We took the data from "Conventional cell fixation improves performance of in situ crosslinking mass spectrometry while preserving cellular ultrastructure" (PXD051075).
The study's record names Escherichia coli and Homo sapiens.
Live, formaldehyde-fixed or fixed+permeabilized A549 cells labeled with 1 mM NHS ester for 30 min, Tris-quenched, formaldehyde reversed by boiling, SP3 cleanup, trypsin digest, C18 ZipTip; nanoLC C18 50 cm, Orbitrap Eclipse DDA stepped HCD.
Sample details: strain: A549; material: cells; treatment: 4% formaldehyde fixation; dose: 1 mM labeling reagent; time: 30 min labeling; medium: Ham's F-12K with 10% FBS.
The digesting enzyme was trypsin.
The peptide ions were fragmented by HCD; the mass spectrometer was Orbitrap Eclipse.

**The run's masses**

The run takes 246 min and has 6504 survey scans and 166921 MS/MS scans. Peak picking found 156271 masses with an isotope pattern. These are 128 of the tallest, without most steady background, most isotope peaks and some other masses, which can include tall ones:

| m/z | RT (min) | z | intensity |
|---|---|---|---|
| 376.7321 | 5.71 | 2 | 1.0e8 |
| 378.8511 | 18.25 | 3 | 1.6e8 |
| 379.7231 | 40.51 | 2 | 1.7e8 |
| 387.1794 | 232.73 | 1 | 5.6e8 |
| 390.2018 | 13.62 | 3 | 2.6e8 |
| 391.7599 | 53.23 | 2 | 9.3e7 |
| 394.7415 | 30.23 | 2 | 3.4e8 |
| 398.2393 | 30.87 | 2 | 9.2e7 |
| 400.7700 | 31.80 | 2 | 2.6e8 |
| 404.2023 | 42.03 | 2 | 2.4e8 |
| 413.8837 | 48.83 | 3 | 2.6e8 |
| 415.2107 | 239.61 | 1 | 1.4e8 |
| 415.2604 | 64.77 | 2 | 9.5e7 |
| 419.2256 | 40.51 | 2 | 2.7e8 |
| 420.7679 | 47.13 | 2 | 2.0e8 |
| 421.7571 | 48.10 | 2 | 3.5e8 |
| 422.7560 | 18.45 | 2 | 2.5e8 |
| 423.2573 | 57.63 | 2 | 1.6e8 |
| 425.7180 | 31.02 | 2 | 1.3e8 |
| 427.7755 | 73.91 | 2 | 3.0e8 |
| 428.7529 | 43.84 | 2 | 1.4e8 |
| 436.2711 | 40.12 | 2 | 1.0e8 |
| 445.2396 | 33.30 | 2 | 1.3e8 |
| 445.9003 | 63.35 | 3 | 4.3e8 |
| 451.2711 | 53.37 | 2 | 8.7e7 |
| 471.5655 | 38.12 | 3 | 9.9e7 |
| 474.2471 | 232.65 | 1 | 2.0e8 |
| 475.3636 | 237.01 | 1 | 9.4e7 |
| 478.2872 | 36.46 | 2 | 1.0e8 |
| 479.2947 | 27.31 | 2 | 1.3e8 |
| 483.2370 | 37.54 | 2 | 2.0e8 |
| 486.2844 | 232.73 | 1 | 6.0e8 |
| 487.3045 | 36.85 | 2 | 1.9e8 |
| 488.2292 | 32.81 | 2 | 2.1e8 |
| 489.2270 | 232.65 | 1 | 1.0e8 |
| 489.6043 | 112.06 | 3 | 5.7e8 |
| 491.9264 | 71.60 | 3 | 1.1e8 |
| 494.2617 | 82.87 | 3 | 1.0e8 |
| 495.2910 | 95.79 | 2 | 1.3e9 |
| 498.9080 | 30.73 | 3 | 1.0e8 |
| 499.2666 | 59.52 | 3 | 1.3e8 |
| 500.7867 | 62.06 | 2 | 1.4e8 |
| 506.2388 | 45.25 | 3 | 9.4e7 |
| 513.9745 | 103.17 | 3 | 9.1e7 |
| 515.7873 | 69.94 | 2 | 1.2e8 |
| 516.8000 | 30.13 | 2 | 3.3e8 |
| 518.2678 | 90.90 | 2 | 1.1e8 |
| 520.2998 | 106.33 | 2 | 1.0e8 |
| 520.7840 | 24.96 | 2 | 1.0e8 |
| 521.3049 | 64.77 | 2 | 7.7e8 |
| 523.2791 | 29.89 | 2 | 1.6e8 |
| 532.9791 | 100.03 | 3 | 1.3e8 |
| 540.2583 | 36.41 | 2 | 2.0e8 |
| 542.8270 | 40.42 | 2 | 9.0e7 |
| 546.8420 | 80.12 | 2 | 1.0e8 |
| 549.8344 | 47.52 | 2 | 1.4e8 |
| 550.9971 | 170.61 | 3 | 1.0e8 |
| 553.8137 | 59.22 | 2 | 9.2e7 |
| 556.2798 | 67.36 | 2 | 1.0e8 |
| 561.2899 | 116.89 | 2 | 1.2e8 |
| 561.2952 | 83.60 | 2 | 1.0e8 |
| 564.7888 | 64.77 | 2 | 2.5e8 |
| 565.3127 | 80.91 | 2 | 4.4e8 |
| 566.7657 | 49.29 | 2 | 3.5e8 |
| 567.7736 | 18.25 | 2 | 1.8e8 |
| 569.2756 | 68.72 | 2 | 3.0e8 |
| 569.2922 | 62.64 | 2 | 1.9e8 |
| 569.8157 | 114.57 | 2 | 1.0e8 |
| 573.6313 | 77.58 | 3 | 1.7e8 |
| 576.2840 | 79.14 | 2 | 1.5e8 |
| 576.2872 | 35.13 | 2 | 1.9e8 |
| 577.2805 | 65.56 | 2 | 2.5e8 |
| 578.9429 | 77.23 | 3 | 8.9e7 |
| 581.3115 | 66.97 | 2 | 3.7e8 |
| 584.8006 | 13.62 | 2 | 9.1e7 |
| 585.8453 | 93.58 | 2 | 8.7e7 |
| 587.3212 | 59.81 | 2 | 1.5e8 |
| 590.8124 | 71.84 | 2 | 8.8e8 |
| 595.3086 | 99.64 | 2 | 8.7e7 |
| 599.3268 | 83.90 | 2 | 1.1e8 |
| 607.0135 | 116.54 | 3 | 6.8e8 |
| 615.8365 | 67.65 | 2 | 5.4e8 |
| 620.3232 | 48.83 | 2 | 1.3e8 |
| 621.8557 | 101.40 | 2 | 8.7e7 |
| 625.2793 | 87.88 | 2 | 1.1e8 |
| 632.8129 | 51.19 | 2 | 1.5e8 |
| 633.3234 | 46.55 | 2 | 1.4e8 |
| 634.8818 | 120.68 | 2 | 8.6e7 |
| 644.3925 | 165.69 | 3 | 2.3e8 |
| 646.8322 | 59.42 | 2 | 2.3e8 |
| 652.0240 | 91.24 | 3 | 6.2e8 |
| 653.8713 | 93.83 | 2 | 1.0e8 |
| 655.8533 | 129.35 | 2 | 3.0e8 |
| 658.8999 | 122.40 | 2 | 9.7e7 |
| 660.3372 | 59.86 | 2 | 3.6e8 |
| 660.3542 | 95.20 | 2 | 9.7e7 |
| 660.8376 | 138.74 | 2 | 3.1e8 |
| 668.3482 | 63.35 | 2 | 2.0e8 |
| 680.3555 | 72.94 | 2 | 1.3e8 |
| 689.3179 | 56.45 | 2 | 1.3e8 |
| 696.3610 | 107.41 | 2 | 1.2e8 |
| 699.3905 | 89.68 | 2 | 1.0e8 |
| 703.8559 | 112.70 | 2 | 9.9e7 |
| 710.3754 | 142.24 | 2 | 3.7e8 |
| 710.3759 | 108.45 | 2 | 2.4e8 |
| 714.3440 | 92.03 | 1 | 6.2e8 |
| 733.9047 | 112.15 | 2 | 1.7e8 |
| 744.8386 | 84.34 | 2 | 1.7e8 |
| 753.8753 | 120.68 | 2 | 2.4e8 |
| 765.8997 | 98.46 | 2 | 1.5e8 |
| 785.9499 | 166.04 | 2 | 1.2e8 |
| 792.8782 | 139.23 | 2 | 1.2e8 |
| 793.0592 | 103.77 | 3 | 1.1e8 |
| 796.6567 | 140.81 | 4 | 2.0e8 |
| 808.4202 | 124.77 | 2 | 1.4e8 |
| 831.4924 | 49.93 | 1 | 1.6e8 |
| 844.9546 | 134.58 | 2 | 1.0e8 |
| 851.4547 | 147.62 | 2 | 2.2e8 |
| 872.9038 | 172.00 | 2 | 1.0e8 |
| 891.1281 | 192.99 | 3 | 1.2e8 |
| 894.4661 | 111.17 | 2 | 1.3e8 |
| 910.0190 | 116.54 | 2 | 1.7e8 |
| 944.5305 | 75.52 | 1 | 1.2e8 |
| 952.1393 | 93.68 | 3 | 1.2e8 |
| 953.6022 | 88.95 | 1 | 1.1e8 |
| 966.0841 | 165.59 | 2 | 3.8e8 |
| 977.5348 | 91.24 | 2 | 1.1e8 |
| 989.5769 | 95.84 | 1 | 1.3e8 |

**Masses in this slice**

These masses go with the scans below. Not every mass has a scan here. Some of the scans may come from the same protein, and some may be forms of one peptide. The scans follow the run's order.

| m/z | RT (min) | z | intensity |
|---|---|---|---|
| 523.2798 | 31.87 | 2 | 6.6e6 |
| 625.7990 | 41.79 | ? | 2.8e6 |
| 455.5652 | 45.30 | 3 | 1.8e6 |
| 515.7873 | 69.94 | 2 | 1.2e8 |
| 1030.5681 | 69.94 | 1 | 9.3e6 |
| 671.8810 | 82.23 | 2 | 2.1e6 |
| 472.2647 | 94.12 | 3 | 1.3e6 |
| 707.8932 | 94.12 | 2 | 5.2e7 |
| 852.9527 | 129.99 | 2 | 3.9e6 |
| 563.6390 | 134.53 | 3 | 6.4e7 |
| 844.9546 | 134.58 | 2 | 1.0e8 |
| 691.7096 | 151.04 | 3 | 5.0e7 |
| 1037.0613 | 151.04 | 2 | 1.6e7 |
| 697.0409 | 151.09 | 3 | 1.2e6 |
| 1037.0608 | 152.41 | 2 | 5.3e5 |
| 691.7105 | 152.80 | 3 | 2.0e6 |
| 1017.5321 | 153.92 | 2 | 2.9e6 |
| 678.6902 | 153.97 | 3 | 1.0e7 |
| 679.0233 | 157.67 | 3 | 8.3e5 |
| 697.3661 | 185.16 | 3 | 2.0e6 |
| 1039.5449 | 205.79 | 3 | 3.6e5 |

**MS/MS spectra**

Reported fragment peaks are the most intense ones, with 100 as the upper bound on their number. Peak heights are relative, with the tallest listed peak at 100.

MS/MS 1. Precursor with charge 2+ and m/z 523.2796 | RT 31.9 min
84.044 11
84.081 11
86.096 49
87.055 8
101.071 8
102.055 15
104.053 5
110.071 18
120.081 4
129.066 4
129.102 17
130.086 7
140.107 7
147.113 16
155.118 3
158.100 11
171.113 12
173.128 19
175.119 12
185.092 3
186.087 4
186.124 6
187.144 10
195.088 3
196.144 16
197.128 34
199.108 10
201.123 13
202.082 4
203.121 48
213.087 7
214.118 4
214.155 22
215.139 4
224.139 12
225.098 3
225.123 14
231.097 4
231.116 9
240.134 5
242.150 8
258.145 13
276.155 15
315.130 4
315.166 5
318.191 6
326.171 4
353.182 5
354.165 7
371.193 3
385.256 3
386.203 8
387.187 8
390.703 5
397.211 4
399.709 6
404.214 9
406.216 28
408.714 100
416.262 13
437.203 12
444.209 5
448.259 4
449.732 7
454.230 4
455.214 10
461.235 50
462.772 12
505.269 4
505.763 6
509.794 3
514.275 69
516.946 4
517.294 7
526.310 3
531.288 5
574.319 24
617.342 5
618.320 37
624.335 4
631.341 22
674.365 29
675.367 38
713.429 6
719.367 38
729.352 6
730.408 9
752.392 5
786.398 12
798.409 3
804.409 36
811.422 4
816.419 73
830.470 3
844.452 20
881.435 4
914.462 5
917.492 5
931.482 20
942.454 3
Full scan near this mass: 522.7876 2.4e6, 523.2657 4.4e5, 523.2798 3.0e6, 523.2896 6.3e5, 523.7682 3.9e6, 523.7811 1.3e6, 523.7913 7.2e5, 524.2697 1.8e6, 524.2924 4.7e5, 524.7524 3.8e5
Best hit: QLETLGQEK (0.99)
Peak annotations: 84.044 imm. E-H2O, 84.081 imm. K-NH3, 86.096 imm. L/I, 101.071 a1, 102.055 imm. E, 129.102 y1-H2O, 130.086 y1-NH3, 147.113 y1, 214.155 a2, 224.139 b2-H2O, 225.123 b2-NH3, 242.150 b2, 258.145 y2-H2O, 276.155 y2, 315.130 int(GQE), 353.182 b3-H2O, 354.165 b3-NH3, 371.193 b3, 386.203 y3-H2O, 387.187 y3-NH3, 404.214 y3, 444.209 y4-NH3, 454.230 b4-H2O, 455.214 b4-NH3, 461.235 y4, 514.275 prec-H2O++, 574.319 y5, 624.335 b6-H2O, 675.367 y6, 752.392 b7-H2O, 786.398 y7-H2O, 804.409 y7, 881.435 b8-H2O, 917.492 y8
Apparently also in the isolation window: LSNVNLQEK (2+, m/z 522.79): 201.123 b2, 315.166 b3, 517.294 y4, 631.341 y5, 730.408 y6, 844.452 y7, 931.482 y8

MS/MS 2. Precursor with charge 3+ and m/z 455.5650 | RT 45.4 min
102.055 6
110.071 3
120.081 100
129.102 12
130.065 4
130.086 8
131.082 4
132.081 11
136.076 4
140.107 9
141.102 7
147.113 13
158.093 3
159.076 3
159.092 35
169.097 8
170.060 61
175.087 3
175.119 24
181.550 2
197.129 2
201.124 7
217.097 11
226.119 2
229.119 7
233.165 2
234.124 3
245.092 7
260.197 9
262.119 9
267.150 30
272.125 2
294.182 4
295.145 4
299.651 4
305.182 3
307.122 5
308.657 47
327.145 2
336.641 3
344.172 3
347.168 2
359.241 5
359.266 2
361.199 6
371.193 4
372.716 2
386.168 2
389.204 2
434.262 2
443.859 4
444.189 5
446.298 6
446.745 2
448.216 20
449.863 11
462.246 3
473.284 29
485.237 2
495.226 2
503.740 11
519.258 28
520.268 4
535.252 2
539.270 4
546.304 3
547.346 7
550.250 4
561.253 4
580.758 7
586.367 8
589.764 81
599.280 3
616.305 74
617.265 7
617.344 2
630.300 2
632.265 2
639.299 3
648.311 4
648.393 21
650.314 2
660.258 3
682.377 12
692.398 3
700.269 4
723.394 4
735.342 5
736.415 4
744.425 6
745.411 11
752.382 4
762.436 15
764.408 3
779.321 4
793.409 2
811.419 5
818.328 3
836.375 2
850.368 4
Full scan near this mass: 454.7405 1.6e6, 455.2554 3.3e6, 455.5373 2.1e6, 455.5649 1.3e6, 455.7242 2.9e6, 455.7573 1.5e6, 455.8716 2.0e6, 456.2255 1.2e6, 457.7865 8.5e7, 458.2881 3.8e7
Best hit: NKYEDEINK[Propionyl]R (0.40)
Peak annotations: 102.055 imm. E, 136.076 imm. Y, 158.093 y1-NH3, 175.119 y1, 226.119 b2-NH3, 359.241 y2, 473.284 y3, 535.252 b4, 586.367 y4, 632.265 b5-H2O, 779.321 b6

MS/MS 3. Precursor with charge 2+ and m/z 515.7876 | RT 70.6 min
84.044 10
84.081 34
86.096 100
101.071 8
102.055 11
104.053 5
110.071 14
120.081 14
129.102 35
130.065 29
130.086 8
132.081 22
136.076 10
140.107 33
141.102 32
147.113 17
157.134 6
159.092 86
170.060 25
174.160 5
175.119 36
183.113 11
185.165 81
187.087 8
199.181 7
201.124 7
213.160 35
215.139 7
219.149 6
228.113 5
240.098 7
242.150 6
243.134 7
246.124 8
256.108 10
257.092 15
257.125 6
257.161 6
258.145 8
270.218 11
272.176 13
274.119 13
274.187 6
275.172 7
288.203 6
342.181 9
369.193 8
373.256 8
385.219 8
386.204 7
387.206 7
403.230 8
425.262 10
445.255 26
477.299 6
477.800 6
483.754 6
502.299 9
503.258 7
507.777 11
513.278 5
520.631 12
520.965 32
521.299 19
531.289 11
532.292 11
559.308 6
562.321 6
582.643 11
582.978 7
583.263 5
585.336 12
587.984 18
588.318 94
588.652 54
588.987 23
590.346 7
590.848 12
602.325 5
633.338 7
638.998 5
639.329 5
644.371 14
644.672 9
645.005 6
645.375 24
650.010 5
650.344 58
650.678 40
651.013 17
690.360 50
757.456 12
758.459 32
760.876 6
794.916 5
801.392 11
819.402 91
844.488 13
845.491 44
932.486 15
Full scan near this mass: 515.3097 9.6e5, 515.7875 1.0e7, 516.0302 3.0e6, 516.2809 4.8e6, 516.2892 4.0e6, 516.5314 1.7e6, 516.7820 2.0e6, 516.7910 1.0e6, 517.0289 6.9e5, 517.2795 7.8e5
Best hit: WSLLQQQK (0.99)
Peak annotations: 84.044 imm. Q-NH3, 84.081 imm. K-NH3, 86.096 imm. L/I, 101.071 imm. Q, 129.102 y1-H2O, 130.086 y1-NH3, 147.113 y1, 159.092 imm. W, 246.124 a2, 256.108 b2-H2O, 257.161 y2-H2O, 258.145 y2-NH3, 274.119 b2, 275.172 y2, 369.193 b3-H2O, 385.219 y3-H2O, 386.204 y3-NH3, 387.206 b3, 403.230 y3, 513.278 y4-H2O, 531.289 y4, 644.371 y5, 757.456 y6, 844.488 y7

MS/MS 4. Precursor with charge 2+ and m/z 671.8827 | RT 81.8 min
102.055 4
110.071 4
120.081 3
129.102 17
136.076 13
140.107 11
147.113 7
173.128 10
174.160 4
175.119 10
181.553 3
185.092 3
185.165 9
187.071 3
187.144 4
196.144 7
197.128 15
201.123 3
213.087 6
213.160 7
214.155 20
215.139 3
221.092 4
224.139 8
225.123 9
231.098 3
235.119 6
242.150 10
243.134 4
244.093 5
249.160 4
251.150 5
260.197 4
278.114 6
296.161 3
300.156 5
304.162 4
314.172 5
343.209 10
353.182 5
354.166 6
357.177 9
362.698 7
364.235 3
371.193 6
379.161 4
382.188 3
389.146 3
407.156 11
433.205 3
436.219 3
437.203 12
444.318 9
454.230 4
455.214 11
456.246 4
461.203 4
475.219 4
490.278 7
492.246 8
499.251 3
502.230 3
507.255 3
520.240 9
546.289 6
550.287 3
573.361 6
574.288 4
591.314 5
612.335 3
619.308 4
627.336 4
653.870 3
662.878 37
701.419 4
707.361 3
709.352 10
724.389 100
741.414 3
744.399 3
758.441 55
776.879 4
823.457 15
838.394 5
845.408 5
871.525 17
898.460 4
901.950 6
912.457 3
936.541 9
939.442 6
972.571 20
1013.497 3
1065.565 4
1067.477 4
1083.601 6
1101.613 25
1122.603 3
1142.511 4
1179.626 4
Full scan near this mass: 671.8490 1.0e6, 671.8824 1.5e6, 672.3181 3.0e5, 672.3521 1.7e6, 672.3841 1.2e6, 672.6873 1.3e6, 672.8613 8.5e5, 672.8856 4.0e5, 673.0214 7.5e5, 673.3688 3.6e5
Against scan 1, this peptide measures about 297.21 Da heavier. The peaks in common include that scan's b2, b3 and y1. Shifted by that mass: that scan's y2 to 573.361 (y4 here), y3 to 701.419 (y5 here), y4 to 758.441 (y6 here), y5 to 871.525 (y7 here), y6 to 972.571 (y8 here).
Best hit: QLETLGQEK[Propionyl]LK (0.90)
Peak annotations: 102.055 imm. E, 129.102 y1-H2O, 147.113 y1, 214.155 a2, 224.139 b2-H2O, 225.123 b2-NH3, 242.150 b2, 260.197 y2, 353.182 b3-H2O, 354.166 b3-NH3, 371.193 b3, 444.318 y3, 454.230 b4-H2O, 455.214 b4-NH3, 499.251 int(GQEK[Propionyl]), 573.361 y4, 662.878 prec-H2O++, 701.419 y5, 741.414 y6-NH3, 758.441 y6, 871.525 y7, 972.571 y8, 1065.565 b9-H2O, 1083.601 y9-H2O, 1101.613 y9, 1179.626 b10-NH3

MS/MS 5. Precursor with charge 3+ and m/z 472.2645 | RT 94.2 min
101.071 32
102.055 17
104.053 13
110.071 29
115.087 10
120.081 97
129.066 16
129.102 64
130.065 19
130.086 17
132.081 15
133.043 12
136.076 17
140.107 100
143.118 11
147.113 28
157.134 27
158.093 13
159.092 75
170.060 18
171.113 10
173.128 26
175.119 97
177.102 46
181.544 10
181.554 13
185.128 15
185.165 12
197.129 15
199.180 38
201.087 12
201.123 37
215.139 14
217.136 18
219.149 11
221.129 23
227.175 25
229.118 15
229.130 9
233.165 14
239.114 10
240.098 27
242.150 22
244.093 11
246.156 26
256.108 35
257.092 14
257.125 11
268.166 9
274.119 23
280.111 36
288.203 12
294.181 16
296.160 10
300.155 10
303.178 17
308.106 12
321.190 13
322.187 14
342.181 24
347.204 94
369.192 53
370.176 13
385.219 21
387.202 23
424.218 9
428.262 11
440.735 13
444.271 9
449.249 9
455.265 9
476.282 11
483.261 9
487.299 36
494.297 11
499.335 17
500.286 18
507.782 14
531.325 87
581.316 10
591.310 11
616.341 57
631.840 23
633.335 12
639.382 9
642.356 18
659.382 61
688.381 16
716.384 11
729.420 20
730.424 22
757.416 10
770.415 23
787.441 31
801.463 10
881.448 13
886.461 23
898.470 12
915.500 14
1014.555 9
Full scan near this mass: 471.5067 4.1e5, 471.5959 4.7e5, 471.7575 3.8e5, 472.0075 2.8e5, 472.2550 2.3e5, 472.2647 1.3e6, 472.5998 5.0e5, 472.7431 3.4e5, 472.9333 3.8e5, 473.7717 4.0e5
Relative to scan 3, this peptide measures about 384.21 Da heavier. Recurring here: scan 3's b2 and b3. Shifted by that mass: scan 3's y1 to 531.325 (y4 here), y2 to 659.382 (y5 here), y3 to 787.441 (y6 here), y4 to 915.500 (y7 here).
Best hit: WSLLQQQK[Propionyl]TAR (0.90)
Peak annotations: 101.071 imm. Q, 158.093 y1-NH3, 159.092 imm. W, 175.119 y1, 229.130 y2-NH3, 246.156 y2, 256.108 b2-H2O, 274.119 b2, 321.190 y5-H2O++, 347.204 y3, 369.192 b3-H2O, 385.219 y6-H2O++, 387.202 b3, 449.249 y7-H2O++, 500.286 b4, 531.325 y4, 642.356 y5-NH3, 659.382 y5, 770.415 y6-NH3, 787.441 y6, 898.470 y7-NH3, 915.500 y7

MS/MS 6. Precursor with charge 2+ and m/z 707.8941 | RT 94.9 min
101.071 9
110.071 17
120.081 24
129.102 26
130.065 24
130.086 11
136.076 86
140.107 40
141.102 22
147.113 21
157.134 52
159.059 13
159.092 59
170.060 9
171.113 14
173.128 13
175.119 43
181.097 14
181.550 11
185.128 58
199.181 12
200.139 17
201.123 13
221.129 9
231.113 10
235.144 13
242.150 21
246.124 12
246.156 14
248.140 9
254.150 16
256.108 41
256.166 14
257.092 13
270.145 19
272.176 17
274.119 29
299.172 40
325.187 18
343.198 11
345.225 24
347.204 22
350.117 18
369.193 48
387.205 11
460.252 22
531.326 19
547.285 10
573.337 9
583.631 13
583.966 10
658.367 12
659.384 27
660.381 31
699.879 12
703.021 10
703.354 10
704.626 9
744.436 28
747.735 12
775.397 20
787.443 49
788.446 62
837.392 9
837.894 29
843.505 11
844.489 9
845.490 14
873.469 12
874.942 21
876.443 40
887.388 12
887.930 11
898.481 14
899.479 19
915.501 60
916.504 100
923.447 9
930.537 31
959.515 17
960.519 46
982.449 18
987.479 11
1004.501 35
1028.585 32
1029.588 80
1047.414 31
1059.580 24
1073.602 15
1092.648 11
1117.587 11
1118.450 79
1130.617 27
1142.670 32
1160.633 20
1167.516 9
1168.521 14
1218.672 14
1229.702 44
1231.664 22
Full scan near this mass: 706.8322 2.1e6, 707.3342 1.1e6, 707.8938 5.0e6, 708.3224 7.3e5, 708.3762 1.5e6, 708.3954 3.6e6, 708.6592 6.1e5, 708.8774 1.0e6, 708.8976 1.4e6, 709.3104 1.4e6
The same neutral mass as scan 5, in a different charge state. Shared peaks include that scan's b3, y1, y2, y3, y4, y5, y6 and y7.
Best hit: WSLLQQQK[Propionyl]TAR (0.90)
Peak annotations: 101.071 imm. Q, 159.092 imm. W, 175.119 y1, 246.124 a2, 246.156 y2, 256.108 b2-H2O, 274.119 b2, 347.204 y3, 369.193 b3-H2O, 387.205 b3, 531.326 y4, 659.384 y5, 787.443 y6, 898.481 y7-NH3, 915.501 y7, 1028.585 y8

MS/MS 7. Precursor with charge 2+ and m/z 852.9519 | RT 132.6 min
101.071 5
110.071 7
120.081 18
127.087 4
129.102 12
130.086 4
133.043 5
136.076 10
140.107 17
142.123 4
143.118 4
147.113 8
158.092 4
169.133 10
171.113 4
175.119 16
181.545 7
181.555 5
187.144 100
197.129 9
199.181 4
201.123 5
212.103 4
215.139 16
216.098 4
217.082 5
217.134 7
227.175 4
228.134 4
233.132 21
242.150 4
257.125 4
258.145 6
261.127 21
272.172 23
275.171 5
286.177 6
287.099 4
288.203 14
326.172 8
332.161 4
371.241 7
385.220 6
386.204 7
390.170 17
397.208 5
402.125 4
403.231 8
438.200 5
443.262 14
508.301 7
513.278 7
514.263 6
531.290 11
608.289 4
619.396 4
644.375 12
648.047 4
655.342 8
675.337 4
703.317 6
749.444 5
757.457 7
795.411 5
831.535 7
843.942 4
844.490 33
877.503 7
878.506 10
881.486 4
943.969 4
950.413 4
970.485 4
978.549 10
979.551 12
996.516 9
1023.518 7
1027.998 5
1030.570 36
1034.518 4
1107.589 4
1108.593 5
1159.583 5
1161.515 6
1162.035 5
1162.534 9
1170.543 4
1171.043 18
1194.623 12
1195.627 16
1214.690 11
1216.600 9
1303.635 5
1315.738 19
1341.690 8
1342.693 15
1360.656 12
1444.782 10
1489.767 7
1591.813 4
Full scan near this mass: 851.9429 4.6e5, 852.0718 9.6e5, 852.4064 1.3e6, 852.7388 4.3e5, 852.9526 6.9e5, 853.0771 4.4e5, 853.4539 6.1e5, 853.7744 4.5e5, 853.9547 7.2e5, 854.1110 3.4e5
Relative to scan 3, the neutral mass is about 674.33 Da heavier. The peaks in common include scan 3's y1, y2, y3, y4, y5, y6 and y7.
Best hit: M[Oxidation]LETK[Propionyl]WSLLQQQK (0.90)
Peak annotations: 101.071 imm. Q, 129.102 y1-H2O, 130.086 y1-NH3, 147.113 y1, 197.129 b2-CH4SO, 233.132 a2, 258.145 y2-NH3, 261.127 b2, 275.171 y2, 326.172 b3-CH4SO, 385.220 y3-H2O, 386.204 y3-NH3, 390.170 b3, 403.231 y3, 513.278 y4-H2O, 514.263 y4-NH3, 531.290 y4, 644.375 y5, 675.337 b5, 757.457 y6, 843.942 prec-H2O++, 844.490 y7, 1030.570 y8, 1214.690 y9, 1315.738 y10, 1444.782 y11

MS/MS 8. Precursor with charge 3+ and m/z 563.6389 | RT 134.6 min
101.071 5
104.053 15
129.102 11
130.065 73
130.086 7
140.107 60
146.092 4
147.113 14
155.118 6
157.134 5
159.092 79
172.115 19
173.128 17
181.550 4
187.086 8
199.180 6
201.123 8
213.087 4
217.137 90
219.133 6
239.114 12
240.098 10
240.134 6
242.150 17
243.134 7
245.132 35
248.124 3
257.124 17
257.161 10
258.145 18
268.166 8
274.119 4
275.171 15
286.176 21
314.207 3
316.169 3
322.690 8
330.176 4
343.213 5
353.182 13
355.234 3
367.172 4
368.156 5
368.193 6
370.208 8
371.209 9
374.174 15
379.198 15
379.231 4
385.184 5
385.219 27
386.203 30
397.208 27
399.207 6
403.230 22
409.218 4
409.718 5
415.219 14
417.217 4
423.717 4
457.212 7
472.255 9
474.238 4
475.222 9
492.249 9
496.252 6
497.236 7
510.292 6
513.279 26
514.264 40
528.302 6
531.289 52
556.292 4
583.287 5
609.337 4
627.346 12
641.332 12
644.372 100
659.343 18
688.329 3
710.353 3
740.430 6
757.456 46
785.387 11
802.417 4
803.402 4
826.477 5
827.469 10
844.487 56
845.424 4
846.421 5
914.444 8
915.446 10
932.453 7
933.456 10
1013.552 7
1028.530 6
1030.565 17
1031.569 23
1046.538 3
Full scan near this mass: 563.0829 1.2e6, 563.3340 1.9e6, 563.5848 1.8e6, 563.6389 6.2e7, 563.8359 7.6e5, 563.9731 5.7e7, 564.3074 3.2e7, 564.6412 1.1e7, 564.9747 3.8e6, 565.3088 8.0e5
Compared with scan 7, this peptide measures about 15.99 Da lighter. The peaks in common include that scan's y1, y2, y3, y4, y5, y6, y7 and y8. Moved by the same mass: scan 7's b2 to 245.132, b3 to 374.174, b5 to 659.343.
Best hit: MLETK[Propionyl]WSLLQQQK (0.90)
Peak annotations: 101.071 imm. Q, 104.053 imm. M, 129.102 y1-H2O, 130.086 y1-NH3, 147.113 y1, 159.092 imm. W, 173.128 int(SL-CO), 201.123 int(SL), 217.137 a2, 242.150 int(LQ), 243.134 int(LE), 245.132 b2, 257.124 int(QQ), 257.161 y2-H2O, 258.145 y2-NH3, 268.166 int(TK[Propionyl]-H2O), 274.119 int(WS), 275.171 y2, 286.176 int(TK[Propionyl]), 314.207 int(SLL), 322.690 y5++, 330.176 b5++, 343.213 int(K[Propionyl]W-CO), 355.234 int(LLQ), 370.208 int(LQQ), 371.209 int(K[Propionyl]W), 374.174 b3, 379.231 y6++, 385.184 int(QQQ), 385.219 y3-H2O, 386.203 y3-NH3, 397.208 int(ETK[Propionyl]-H2O), 403.230 y3, 415.219 int(ETK[Propionyl]), 457.212 b4-H2O, 472.255 int(TK[Propionyl]W), 475.222 b4, 513.279 y4-H2O, 514.264 y4-NH3, 528.302 int(LETK[Propionyl]), 531.289 y4, 627.346 y5-NH3, 641.332 b5-H2O, 644.372 y5, 659.343 b5, 740.430 y6-NH3, 757.456 y6, 826.477 y7-H2O, 827.469 y7-NH3, 844.487 y7, 845.424 b6, 914.444 b7-H2O, 932.453 b7, 1030.565 y8

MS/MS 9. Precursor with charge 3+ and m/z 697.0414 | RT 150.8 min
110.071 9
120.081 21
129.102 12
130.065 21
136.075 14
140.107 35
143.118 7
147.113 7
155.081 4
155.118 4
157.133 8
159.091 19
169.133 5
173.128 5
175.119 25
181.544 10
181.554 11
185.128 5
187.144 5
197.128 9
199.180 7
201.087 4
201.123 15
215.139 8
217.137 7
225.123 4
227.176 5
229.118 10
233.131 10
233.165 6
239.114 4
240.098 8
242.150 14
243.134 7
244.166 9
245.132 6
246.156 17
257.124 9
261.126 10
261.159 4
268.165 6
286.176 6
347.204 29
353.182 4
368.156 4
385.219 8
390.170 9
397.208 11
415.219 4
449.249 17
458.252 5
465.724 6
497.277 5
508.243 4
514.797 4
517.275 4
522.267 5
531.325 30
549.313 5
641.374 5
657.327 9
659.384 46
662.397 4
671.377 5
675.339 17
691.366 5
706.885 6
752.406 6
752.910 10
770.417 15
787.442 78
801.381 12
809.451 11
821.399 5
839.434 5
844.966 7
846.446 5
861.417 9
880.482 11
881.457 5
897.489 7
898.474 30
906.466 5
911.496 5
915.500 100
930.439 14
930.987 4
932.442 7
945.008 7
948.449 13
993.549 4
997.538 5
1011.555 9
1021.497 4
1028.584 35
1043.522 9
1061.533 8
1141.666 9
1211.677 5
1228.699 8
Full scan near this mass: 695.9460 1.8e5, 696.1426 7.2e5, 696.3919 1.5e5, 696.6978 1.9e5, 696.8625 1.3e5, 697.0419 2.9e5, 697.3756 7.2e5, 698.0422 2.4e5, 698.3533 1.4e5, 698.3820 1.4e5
Relative to scan 7, this peptide measures about 384.21 Da heavier. Shared peaks include scan 7's b2, b3 and b5. Shifted by that mass: that scan's y1 to 531.325 (y4 here), y2 to 659.384 (y5 here), y3 to 787.442 (y6 here), y4 to 915.500 (y7 here), y5 to 1028.584 (y8 here).
Best hit: M[Oxidation]LETK[Propionyl]WSLLQQQK[Propionyl]TAR (0.90)
Peak annotations: 159.091 imm. W, 173.128 int(SL-CO), 175.119 y1, 197.128 b2-CH4SO, 199.180 int(LL-CO), 201.123 int(SL), 215.139 int(LE-CO), 225.123 int(LE-H2O), 227.176 int(LL), 233.131 a2, 242.150 int(LQ), 243.134 int(LE), 246.156 y2, 257.124 int(QQ), 261.126 b2, 268.165 int(TK[Propionyl]-H2O), 286.176 int(TK[Propionyl]), 347.204 y3, 385.219 y6-H2O++, 390.170 b3, 397.208 int(ETK[Propionyl]-H2O), 415.219 int(ETK[Propionyl]), 449.249 y7-H2O++, 458.252 y7++, 465.724 b7-H2O++, 514.797 y8++, 522.267 b8-H2O++, 531.325 y4, 641.374 y5-H2O, 657.327 b5-H2O, 659.384 y5, 675.339 b5, 691.366 prec-NH3+++, 770.417 y6-NH3, 787.442 y6, 861.417 b6, 897.489 y7-H2O, 898.474 y7-NH3, 915.500 y7, 930.439 b7-H2O, 948.449 b7, 997.538 b8-CH4SO, 1011.555 y8-NH3, 1028.584 y8, 1043.522 b8-H2O, 1061.533 b8, 1141.666 y9, 1211.677 y10-NH3, 1228.699 y10

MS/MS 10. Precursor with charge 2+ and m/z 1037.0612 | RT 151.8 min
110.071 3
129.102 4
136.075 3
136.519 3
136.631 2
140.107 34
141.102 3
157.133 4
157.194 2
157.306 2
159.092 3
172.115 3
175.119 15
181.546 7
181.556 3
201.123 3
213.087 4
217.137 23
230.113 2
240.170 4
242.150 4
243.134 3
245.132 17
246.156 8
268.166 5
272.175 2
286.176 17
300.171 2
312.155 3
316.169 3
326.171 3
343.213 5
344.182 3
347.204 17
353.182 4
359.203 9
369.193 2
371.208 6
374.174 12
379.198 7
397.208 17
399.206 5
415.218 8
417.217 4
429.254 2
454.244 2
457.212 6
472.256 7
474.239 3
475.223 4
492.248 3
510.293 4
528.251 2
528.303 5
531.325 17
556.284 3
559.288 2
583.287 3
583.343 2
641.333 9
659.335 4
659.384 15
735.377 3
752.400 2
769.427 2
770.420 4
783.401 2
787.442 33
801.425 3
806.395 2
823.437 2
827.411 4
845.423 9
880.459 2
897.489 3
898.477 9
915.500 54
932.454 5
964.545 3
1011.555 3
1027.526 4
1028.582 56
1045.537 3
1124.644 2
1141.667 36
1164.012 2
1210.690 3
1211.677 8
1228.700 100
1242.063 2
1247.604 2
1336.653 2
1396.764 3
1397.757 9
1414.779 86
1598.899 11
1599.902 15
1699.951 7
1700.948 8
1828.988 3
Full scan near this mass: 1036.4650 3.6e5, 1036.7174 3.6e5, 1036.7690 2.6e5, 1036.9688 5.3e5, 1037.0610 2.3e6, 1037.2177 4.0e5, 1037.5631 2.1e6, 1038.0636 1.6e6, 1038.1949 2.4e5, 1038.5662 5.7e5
Relative to scan 9, this peptide measures about 15.99 Da lighter. The peaks in common include scan 9's y3, y4, y5, y6, y7, y8, y9 and y10. Moved by the same mass: that scan's b2 to 245.132, b3 to 374.174, b6 to 845.423, b7 to 932.454, b8 to 1045.537.
Best hit: MLETK[Propionyl]WSLLQQQK[Propionyl]TAR (0.90)
Peak annotations: 159.092 imm. W, 175.119 y1, 201.123 int(SL), 217.137 a2, 242.150 int(LQ), 243.134 int(LE), 245.132 b2, 246.156 y2, 268.166 int(TK[Propionyl]-H2O), 286.176 int(TK[Propionyl]), 326.171 int(LET-H2O), 343.213 int(K[Propionyl]W-CO), 344.182 int(LET), 347.204 y3, 371.208 int(K[Propionyl]W), 374.174 b3, 397.208 int(ETK[Propionyl]-H2O), 415.218 int(ETK[Propionyl]), 454.244 int(TK[Propionyl]W-H2O), 457.212 b4-H2O, 472.256 int(TK[Propionyl]W), 475.223 b4, 528.303 int(LETK[Propionyl]), 531.325 y4, 559.288 int(TK[Propionyl]WS), 641.333 b5-H2O, 659.384 y5, 769.427 y6-H2O, 770.420 y6-NH3, 787.442 y6, 827.411 b6-H2O, 845.423 b6, 897.489 y7-H2O, 898.477 y7-NH3, 915.500 y7, 932.454 b7, 1011.555 y8-NH3, 1027.526 b8-H2O, 1028.582 y8, 1045.537 b8, 1124.644 y9-NH3, 1141.667 y9, 1210.690 y10-H2O, 1211.677 y10-NH3, 1228.700 y10, 1396.764 y11-H2O, 1397.757 y11-NH3, 1414.779 y11, 1598.899 y12, 1599.902 y12 M+1, 1699.951 y13, 1700.948 y13 M+1, 1828.988 y14

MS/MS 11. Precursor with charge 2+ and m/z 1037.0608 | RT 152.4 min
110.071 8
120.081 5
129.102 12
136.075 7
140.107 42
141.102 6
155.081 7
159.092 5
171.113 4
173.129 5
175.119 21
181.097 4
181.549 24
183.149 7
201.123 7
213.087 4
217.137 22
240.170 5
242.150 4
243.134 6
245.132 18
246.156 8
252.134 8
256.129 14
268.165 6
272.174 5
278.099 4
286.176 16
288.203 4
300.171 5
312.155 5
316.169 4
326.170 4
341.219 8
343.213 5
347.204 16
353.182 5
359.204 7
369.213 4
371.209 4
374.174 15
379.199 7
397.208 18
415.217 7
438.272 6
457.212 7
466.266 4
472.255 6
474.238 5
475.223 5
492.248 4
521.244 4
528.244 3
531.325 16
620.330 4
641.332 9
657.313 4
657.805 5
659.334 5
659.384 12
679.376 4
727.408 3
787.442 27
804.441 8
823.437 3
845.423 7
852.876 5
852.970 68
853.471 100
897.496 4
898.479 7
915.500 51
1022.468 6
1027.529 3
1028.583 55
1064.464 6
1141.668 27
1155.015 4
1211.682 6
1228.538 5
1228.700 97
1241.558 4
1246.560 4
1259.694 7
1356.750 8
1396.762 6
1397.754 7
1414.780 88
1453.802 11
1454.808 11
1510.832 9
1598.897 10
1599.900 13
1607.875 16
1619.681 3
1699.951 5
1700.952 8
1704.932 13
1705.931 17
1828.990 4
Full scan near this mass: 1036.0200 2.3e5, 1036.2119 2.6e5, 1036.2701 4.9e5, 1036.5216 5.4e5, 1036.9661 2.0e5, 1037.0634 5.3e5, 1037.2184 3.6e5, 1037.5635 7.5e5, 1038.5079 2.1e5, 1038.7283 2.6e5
Same precursor as scan 10. The peaks in common include scan 10's y7, y8, y9, y10, y11, y12, y13 and y14.
Best hit: MLETK[Propionyl]WSLLQQQK[Propionyl]TAR (0.90)
Peak annotations: 159.092 imm. W, 173.129 int(SL-CO), 175.119 y1, 201.123 int(SL), 217.137 a2, 242.150 int(LQ), 243.134 int(LE), 245.132 b2, 246.156 y2, 268.165 int(TK[Propionyl]-H2O), 286.176 int(TK[Propionyl]), 343.213 int(K[Propionyl]W-CO), 347.204 y3, 371.209 int(K[Propionyl]W), 374.174 b3, 397.208 int(ETK[Propionyl]-H2O), 415.217 int(ETK[Propionyl]), 457.212 b4-H2O, 472.255 int(TK[Propionyl]W), 475.223 b4, 531.325 y4, 641.332 b5-H2O, 659.384 y5, 787.442 y6, 845.423 b6, 897.496 y7-H2O, 898.479 y7-NH3, 915.500 y7, 1027.529 b8-H2O, 1028.583 y8, 1141.668 y9, 1211.682 y10-NH3, 1228.700 y10, 1396.762 y11-H2O, 1397.754 y11-NH3, 1414.780 y11, 1598.897 y12, 1599.900 y12 M+1, 1699.951 y13, 1700.952 y13 M+1, 1828.990 y14

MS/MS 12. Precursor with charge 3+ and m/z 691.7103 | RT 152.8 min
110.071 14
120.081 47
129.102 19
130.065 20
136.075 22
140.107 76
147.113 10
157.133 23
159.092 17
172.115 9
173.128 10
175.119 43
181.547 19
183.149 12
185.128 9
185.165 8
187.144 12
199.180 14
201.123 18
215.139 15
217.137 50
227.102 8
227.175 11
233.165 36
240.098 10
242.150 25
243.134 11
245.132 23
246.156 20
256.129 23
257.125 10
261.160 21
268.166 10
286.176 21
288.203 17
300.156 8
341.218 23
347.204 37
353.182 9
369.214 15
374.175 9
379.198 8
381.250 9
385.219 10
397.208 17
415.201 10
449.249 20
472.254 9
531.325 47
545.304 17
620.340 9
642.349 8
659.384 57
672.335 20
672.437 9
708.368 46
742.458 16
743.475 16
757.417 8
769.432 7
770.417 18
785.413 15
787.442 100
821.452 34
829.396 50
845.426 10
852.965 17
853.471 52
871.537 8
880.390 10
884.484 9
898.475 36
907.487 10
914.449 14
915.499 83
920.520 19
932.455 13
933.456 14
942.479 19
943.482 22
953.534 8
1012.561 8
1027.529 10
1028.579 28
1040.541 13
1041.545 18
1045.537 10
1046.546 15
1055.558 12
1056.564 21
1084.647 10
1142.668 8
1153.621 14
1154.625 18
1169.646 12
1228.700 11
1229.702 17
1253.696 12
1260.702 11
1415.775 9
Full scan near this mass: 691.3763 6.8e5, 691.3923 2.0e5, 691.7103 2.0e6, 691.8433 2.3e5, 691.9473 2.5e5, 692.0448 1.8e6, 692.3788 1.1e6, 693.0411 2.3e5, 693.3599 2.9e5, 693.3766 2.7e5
The same neutral mass as scan 10, at another charge. The peaks in common include scan 10's y2, y3, y4, y5, y6, y7, y8 and y10.
Best hit: MLETK[Propionyl]WSLLQQQK[Propionyl]TAR (0.85)
Peak annotations: 159.092 imm. W, 175.119 y1, 217.137 a2, 245.132 b2, 246.156 y2, 347.204 y3, 374.175 b3, 385.219 y6-H2O++, 449.249 y7-H2O++, 472.254 int(TK[Propionyl]W), 531.325 y4, 659.384 y5, 769.432 y6-H2O, 770.417 y6-NH3, 787.442 y6, 845.426 b6, 898.475 y7-NH3, 914.449 b7-H2O, 915.499 y7, 932.455 b7, 933.456 b7 M+1, 1027.529 b8-H2O, 1028.579 y8, 1045.537 b8, 1228.700 y10

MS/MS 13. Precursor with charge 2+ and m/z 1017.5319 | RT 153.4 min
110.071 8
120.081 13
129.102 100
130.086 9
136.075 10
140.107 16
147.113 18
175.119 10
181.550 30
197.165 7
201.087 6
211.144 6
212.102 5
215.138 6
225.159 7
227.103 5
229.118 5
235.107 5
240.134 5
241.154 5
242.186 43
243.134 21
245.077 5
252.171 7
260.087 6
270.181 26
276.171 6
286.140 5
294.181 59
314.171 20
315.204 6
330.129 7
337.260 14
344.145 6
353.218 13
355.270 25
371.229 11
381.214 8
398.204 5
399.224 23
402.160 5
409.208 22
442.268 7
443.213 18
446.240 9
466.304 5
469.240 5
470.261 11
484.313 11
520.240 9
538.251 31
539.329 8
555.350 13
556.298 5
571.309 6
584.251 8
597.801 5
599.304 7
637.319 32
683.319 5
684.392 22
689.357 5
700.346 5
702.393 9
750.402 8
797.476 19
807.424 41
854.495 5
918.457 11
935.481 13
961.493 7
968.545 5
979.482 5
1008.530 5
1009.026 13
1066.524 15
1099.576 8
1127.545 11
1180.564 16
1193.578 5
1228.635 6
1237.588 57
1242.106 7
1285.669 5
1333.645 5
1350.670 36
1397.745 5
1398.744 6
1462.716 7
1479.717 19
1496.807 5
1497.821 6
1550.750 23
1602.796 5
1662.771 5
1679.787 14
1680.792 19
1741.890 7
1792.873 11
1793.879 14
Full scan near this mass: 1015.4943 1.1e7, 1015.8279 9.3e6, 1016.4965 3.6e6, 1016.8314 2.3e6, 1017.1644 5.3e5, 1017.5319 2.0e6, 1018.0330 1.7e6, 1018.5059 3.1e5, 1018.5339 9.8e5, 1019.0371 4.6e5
Best hit: LKLEAELGNMQGLVEDFK (0.99)
Peak annotations: 120.081 imm. F, 129.102 y1-H2O, 130.086 y1-NH3, 147.113 y1, 201.087 int(EA), 215.138 int(LE-CO), 225.159 b2-NH3, 229.118 int(VE), 242.186 b2, 243.134 int(LE), 245.077 int(ED), 270.181 int(GLV), 276.171 y2-H2O, 294.181 y2, 314.171 int(LEA), 330.129 int(EAE), 337.260 b3-H2O, 344.145 int(VED), 353.218 int(KLE-H2O), 355.270 b3, 371.229 int(KLE), 399.224 int(GLVE), 409.208 y3, 442.268 int(KLEA), 443.213 int(LEAE), 466.304 b4-H2O, 484.313 b4, 520.240 y4-H2O, 538.251 y4, 555.350 b5, 637.319 y5, 684.392 b6, 750.402 y6, 797.476 b7, 807.424 y7, 854.495 b8, 918.457 y8-NH3, 935.481 y8, 968.545 b9, 1008.530 prec-H2O++, 1009.026 prec-NH3++, 1066.524 y9, 1099.576 b10, 1180.564 y10, 1237.588 y11, 1333.645 y12-NH3, 1350.670 y12, 1397.745 b13, 1398.744 b13 M+1, 1479.717 y13, 1496.807 b14, 1497.821 b14 M+1, 1550.750 y14, 1662.771 y15-NH3, 1679.787 y15, 1680.792 y15 M+1, 1792.873 y16, 1793.879 y16 M+1

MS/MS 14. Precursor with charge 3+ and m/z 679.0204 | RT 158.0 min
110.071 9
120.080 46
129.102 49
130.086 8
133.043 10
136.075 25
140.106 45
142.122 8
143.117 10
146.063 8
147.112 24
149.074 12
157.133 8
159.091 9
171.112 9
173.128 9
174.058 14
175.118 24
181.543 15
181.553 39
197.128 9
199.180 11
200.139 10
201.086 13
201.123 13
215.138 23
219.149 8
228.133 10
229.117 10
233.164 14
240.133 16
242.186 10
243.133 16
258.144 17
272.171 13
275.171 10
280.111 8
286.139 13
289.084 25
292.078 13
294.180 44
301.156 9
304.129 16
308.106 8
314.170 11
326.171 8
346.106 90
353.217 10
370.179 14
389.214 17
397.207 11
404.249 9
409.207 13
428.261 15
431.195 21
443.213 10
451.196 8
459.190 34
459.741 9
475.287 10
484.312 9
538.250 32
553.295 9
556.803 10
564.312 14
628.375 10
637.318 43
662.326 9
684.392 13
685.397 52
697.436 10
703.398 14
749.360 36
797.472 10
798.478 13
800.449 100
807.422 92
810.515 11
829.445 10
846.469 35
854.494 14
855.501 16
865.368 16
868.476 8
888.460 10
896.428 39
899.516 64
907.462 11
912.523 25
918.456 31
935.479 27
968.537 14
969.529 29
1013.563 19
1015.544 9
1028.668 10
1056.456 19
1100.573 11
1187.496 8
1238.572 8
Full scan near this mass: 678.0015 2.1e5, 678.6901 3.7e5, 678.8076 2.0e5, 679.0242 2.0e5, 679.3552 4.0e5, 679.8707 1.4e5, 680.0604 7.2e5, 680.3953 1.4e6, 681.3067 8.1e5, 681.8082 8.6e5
Compared with scan 13, this peptide measures about 0.99 Da heavier. The peaks in common include that scan's b8, y1, y2, y3, y4, y5, y7 and y8. Moved by the same mass: scan 13's b9 to 969.529, b10 to 1100.573, y11 to 1238.572.
Best hit: LKLEAELGN[Deamidated]MQGLVEDFK (0.95)
Peak annotations: 120.080 imm. F, 129.102 y1-H2O, 130.086 y1-NH3, 147.112 y1, 242.186 b2, 286.139 int(LGN[Deamidated]), 294.180 y2, 314.170 int(LEA), 409.207 y3, 443.213 int(LEAE), 484.312 b4, 538.250 y4, 637.318 y5, 684.392 b6, 797.472 b7, 807.422 y7, 854.494 b8, 918.456 y8-NH3, 935.479 y8, 969.529 b9, 1100.573 b10, 1238.572 y11

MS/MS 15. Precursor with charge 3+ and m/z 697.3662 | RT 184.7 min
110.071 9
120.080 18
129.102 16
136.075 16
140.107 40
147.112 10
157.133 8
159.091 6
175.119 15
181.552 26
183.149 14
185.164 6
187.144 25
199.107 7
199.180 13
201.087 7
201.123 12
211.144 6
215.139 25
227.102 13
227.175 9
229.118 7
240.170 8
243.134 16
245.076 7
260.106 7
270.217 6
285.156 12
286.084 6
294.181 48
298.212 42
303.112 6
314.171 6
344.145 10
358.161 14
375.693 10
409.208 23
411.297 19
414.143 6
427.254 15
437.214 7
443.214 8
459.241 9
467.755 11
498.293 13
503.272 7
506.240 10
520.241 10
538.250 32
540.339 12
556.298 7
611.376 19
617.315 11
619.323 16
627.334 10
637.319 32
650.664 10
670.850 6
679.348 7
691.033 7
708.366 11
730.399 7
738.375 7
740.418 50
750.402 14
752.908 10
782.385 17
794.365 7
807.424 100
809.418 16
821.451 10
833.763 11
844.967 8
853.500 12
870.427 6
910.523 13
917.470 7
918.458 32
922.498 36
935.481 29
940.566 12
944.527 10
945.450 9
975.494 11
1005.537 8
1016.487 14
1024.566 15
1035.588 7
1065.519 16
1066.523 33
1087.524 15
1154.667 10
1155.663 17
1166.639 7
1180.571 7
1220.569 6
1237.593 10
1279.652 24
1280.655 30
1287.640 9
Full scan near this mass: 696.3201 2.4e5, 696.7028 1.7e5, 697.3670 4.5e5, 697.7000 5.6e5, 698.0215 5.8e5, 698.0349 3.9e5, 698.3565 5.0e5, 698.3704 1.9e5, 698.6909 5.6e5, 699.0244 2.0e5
Against scan 13, the neutral mass is about 56.03 Da heavier. Shared peaks include scan 13's y4, y5, y6, y7, y8, y9, y10 and y11. Moved by the same mass: scan 13's b2 to 298.212, b3 to 411.297, b4 to 540.339, b5 to 611.376, b6 to 740.418.
Best hit: LK[Propionyl]LEAELGNMQGLVEDFK (0.80)
Peak annotations: 120.080 imm. F, 129.102 y1-H2O, 147.112 y1, 201.087 int(EA), 201.123 int(VE-CO), 215.139 int(LE-CO), 229.118 int(VE), 243.134 int(LE), 245.076 int(ED), 260.106 int(MQ), 270.217 a2, 285.156 int(LGN), 294.181 y2, 298.212 b2, 303.112 int(GNM), 314.171 int(LEA), 344.145 int(VED), 409.208 y3, 411.297 b3, 427.254 b7++, 443.214 int(LEAE), 459.241 y8-H2O++, 498.293 int(K[Propionyl]LEA), 520.241 y4-H2O, 538.250 y4, 540.339 b4, 611.376 b5, 637.319 y5, 670.850 b12++, 740.418 b6, 750.402 y6, 807.424 y7, 853.500 b7, 910.523 b8, 917.470 y8-H2O, 918.458 y8-NH3, 935.481 y8, 1024.566 b9, 1066.523 y9, 1180.571 y10, 1220.569 y11-NH3, 1237.593 y11

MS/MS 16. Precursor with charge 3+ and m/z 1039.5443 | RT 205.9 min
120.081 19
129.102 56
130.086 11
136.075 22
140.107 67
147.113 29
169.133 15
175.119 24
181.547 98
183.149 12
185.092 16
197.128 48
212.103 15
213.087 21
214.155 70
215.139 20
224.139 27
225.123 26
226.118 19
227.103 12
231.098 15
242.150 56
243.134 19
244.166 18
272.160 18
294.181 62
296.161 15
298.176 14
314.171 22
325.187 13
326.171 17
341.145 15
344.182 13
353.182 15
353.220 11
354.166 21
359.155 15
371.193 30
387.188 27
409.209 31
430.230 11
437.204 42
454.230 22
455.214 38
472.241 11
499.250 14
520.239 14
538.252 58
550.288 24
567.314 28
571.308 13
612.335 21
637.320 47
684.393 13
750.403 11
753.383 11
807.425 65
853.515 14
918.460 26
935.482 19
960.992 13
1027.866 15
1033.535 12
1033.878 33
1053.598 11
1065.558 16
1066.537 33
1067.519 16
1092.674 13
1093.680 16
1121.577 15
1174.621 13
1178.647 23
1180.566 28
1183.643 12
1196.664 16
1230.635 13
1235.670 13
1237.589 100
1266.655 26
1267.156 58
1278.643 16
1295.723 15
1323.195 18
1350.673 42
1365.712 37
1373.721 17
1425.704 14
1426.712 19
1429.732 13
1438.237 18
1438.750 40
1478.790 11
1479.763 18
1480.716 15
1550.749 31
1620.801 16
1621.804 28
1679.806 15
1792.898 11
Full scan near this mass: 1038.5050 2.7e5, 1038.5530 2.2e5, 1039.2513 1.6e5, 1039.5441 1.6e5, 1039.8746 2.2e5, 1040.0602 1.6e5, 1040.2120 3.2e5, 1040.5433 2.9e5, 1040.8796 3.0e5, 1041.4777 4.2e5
Against scan 4, this peptide measures about 1773.86 Da heavier. The peaks in common include that scan's b2, b3 and y1.
Best hit: QLETLGQEK[Propionyl]LKLEAELGNMQGLVEDFK (0.90)
Peak annotations: 120.081 imm. F, 129.102 y1-H2O, 130.086 y1-NH3, 147.113 y1, 197.128 int(TL-H2O), 213.087 int(ET-H2O), 214.155 a2, 215.139 int(TL), 224.139 b2-H2O, 225.123 b2-NH3, 231.098 int(ET), 242.150 b2, 243.134 int(LE), 272.160 int(TLG), 294.181 y2, 296.161 int(EK[Propionyl]-H2O), 314.171 int(EK[Propionyl]), 326.171 int(LET-H2O), 344.182 int(LET), 353.182 b3-H2O, 354.166 b3-NH3, 371.193 b3, 409.209 y3, 454.230 b4-H2O, 455.214 b4-NH3, 472.241 b4, 499.250 int(GQEK[Propionyl]), 520.239 y4-H2O, 538.252 y4, 567.314 b5-H2O, 637.320 y5, 750.403 y6, 753.383 b7-NH3, 807.425 y7, 918.460 y8-NH3, 935.482 y8, 960.992 y17++, 1033.535 prec-H2O+++, 1033.878 prec-NH3+++, 1065.558 b9-H2O, 1178.647 b10-H2O, 1180.566 y10, 1237.589 y11, 1266.655 y22++, 1267.156 y22++ M+1, 1323.195 y23++, 1350.673 y12, 1373.721 y24++, 1429.732 y25-NH3++, 1438.237 y25++, 1438.750 y25++ M+1, 1550.749 y14, 1679.806 y15

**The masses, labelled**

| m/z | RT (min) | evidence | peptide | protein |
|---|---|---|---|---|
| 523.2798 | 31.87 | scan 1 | QLETLGQEK | KRT8 (or a close relative) |
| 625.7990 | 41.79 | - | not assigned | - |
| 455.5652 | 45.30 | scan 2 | NKYEDEINK[Propionyl]R (only a guess) | KRT8 (or a close relative), if the peptide is right |
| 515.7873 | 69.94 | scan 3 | WSLLQQQK | KRT8 (or a close relative) |
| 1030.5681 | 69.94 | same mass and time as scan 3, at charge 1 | WSLLQQQK | KRT8 (or a close relative) |
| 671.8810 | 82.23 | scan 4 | QLETLGQEK[Propionyl]LK | KRT8 (or a close relative) |
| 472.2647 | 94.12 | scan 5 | WSLLQQQK[Propionyl]TAR | KRT8 (or a close relative) |
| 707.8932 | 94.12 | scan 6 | WSLLQQQK[Propionyl]TAR | KRT8 (or a close relative) |
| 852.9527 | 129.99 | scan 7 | M[Oxidation]LETK[Propionyl]WSLLQQQK | KRT8 (or a close relative) |
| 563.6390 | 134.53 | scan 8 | MLETK[Propionyl]WSLLQQQK | KRT8 (or a close relative) |
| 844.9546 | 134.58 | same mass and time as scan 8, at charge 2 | MLETK[Propionyl]WSLLQQQK | KRT8 (or a close relative) |
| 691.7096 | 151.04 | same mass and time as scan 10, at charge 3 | MLETK[Propionyl]WSLLQQQK[Propionyl]TAR | KRT8 (or a close relative) |
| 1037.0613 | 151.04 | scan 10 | MLETK[Propionyl]WSLLQQQK[Propionyl]TAR | KRT8 (or a close relative) |
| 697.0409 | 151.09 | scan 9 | M[Oxidation]LETK[Propionyl]WSLLQQQK[Propionyl]TAR | KRT8 (or a close relative) |
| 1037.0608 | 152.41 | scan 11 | MLETK[Propionyl]WSLLQQQK[Propionyl]TAR | KRT8 (or a close relative) |
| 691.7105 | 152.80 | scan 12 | MLETK[Propionyl]WSLLQQQK[Propionyl]TAR | KRT8 (or a close relative) |
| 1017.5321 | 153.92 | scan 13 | LKLEAELGNMQGLVEDFK | KRT8 (or a close relative) |
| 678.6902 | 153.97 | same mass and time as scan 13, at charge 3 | LKLEAELGNMQGLVEDFK | KRT8 (or a close relative) |
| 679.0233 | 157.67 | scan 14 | LKLEAELGN[Deamidated]MQGLVEDFK | KRT8 (or a close relative) |
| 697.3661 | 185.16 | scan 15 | LK[Propionyl]LEAELGNMQGLVEDFK (uncertain) | KRT8 (or a close relative), if the peptide is right |
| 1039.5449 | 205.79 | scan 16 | QLETLGQEK[Propionyl]LKLEAELGNMQGLVEDFK | KRT8 (or a close relative) |

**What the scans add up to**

- Scans 1, 3, 4, 5, 6, 7, 8, 9, 10, 11, 12, 13, 14 and 16: 8 peptides of Keratin, type II cytoskeletal 8 (KRT8, P05787). These scans cover residues 118-133 and 150-176 of its 483 residues. Scans 2 and 15 may belong here too.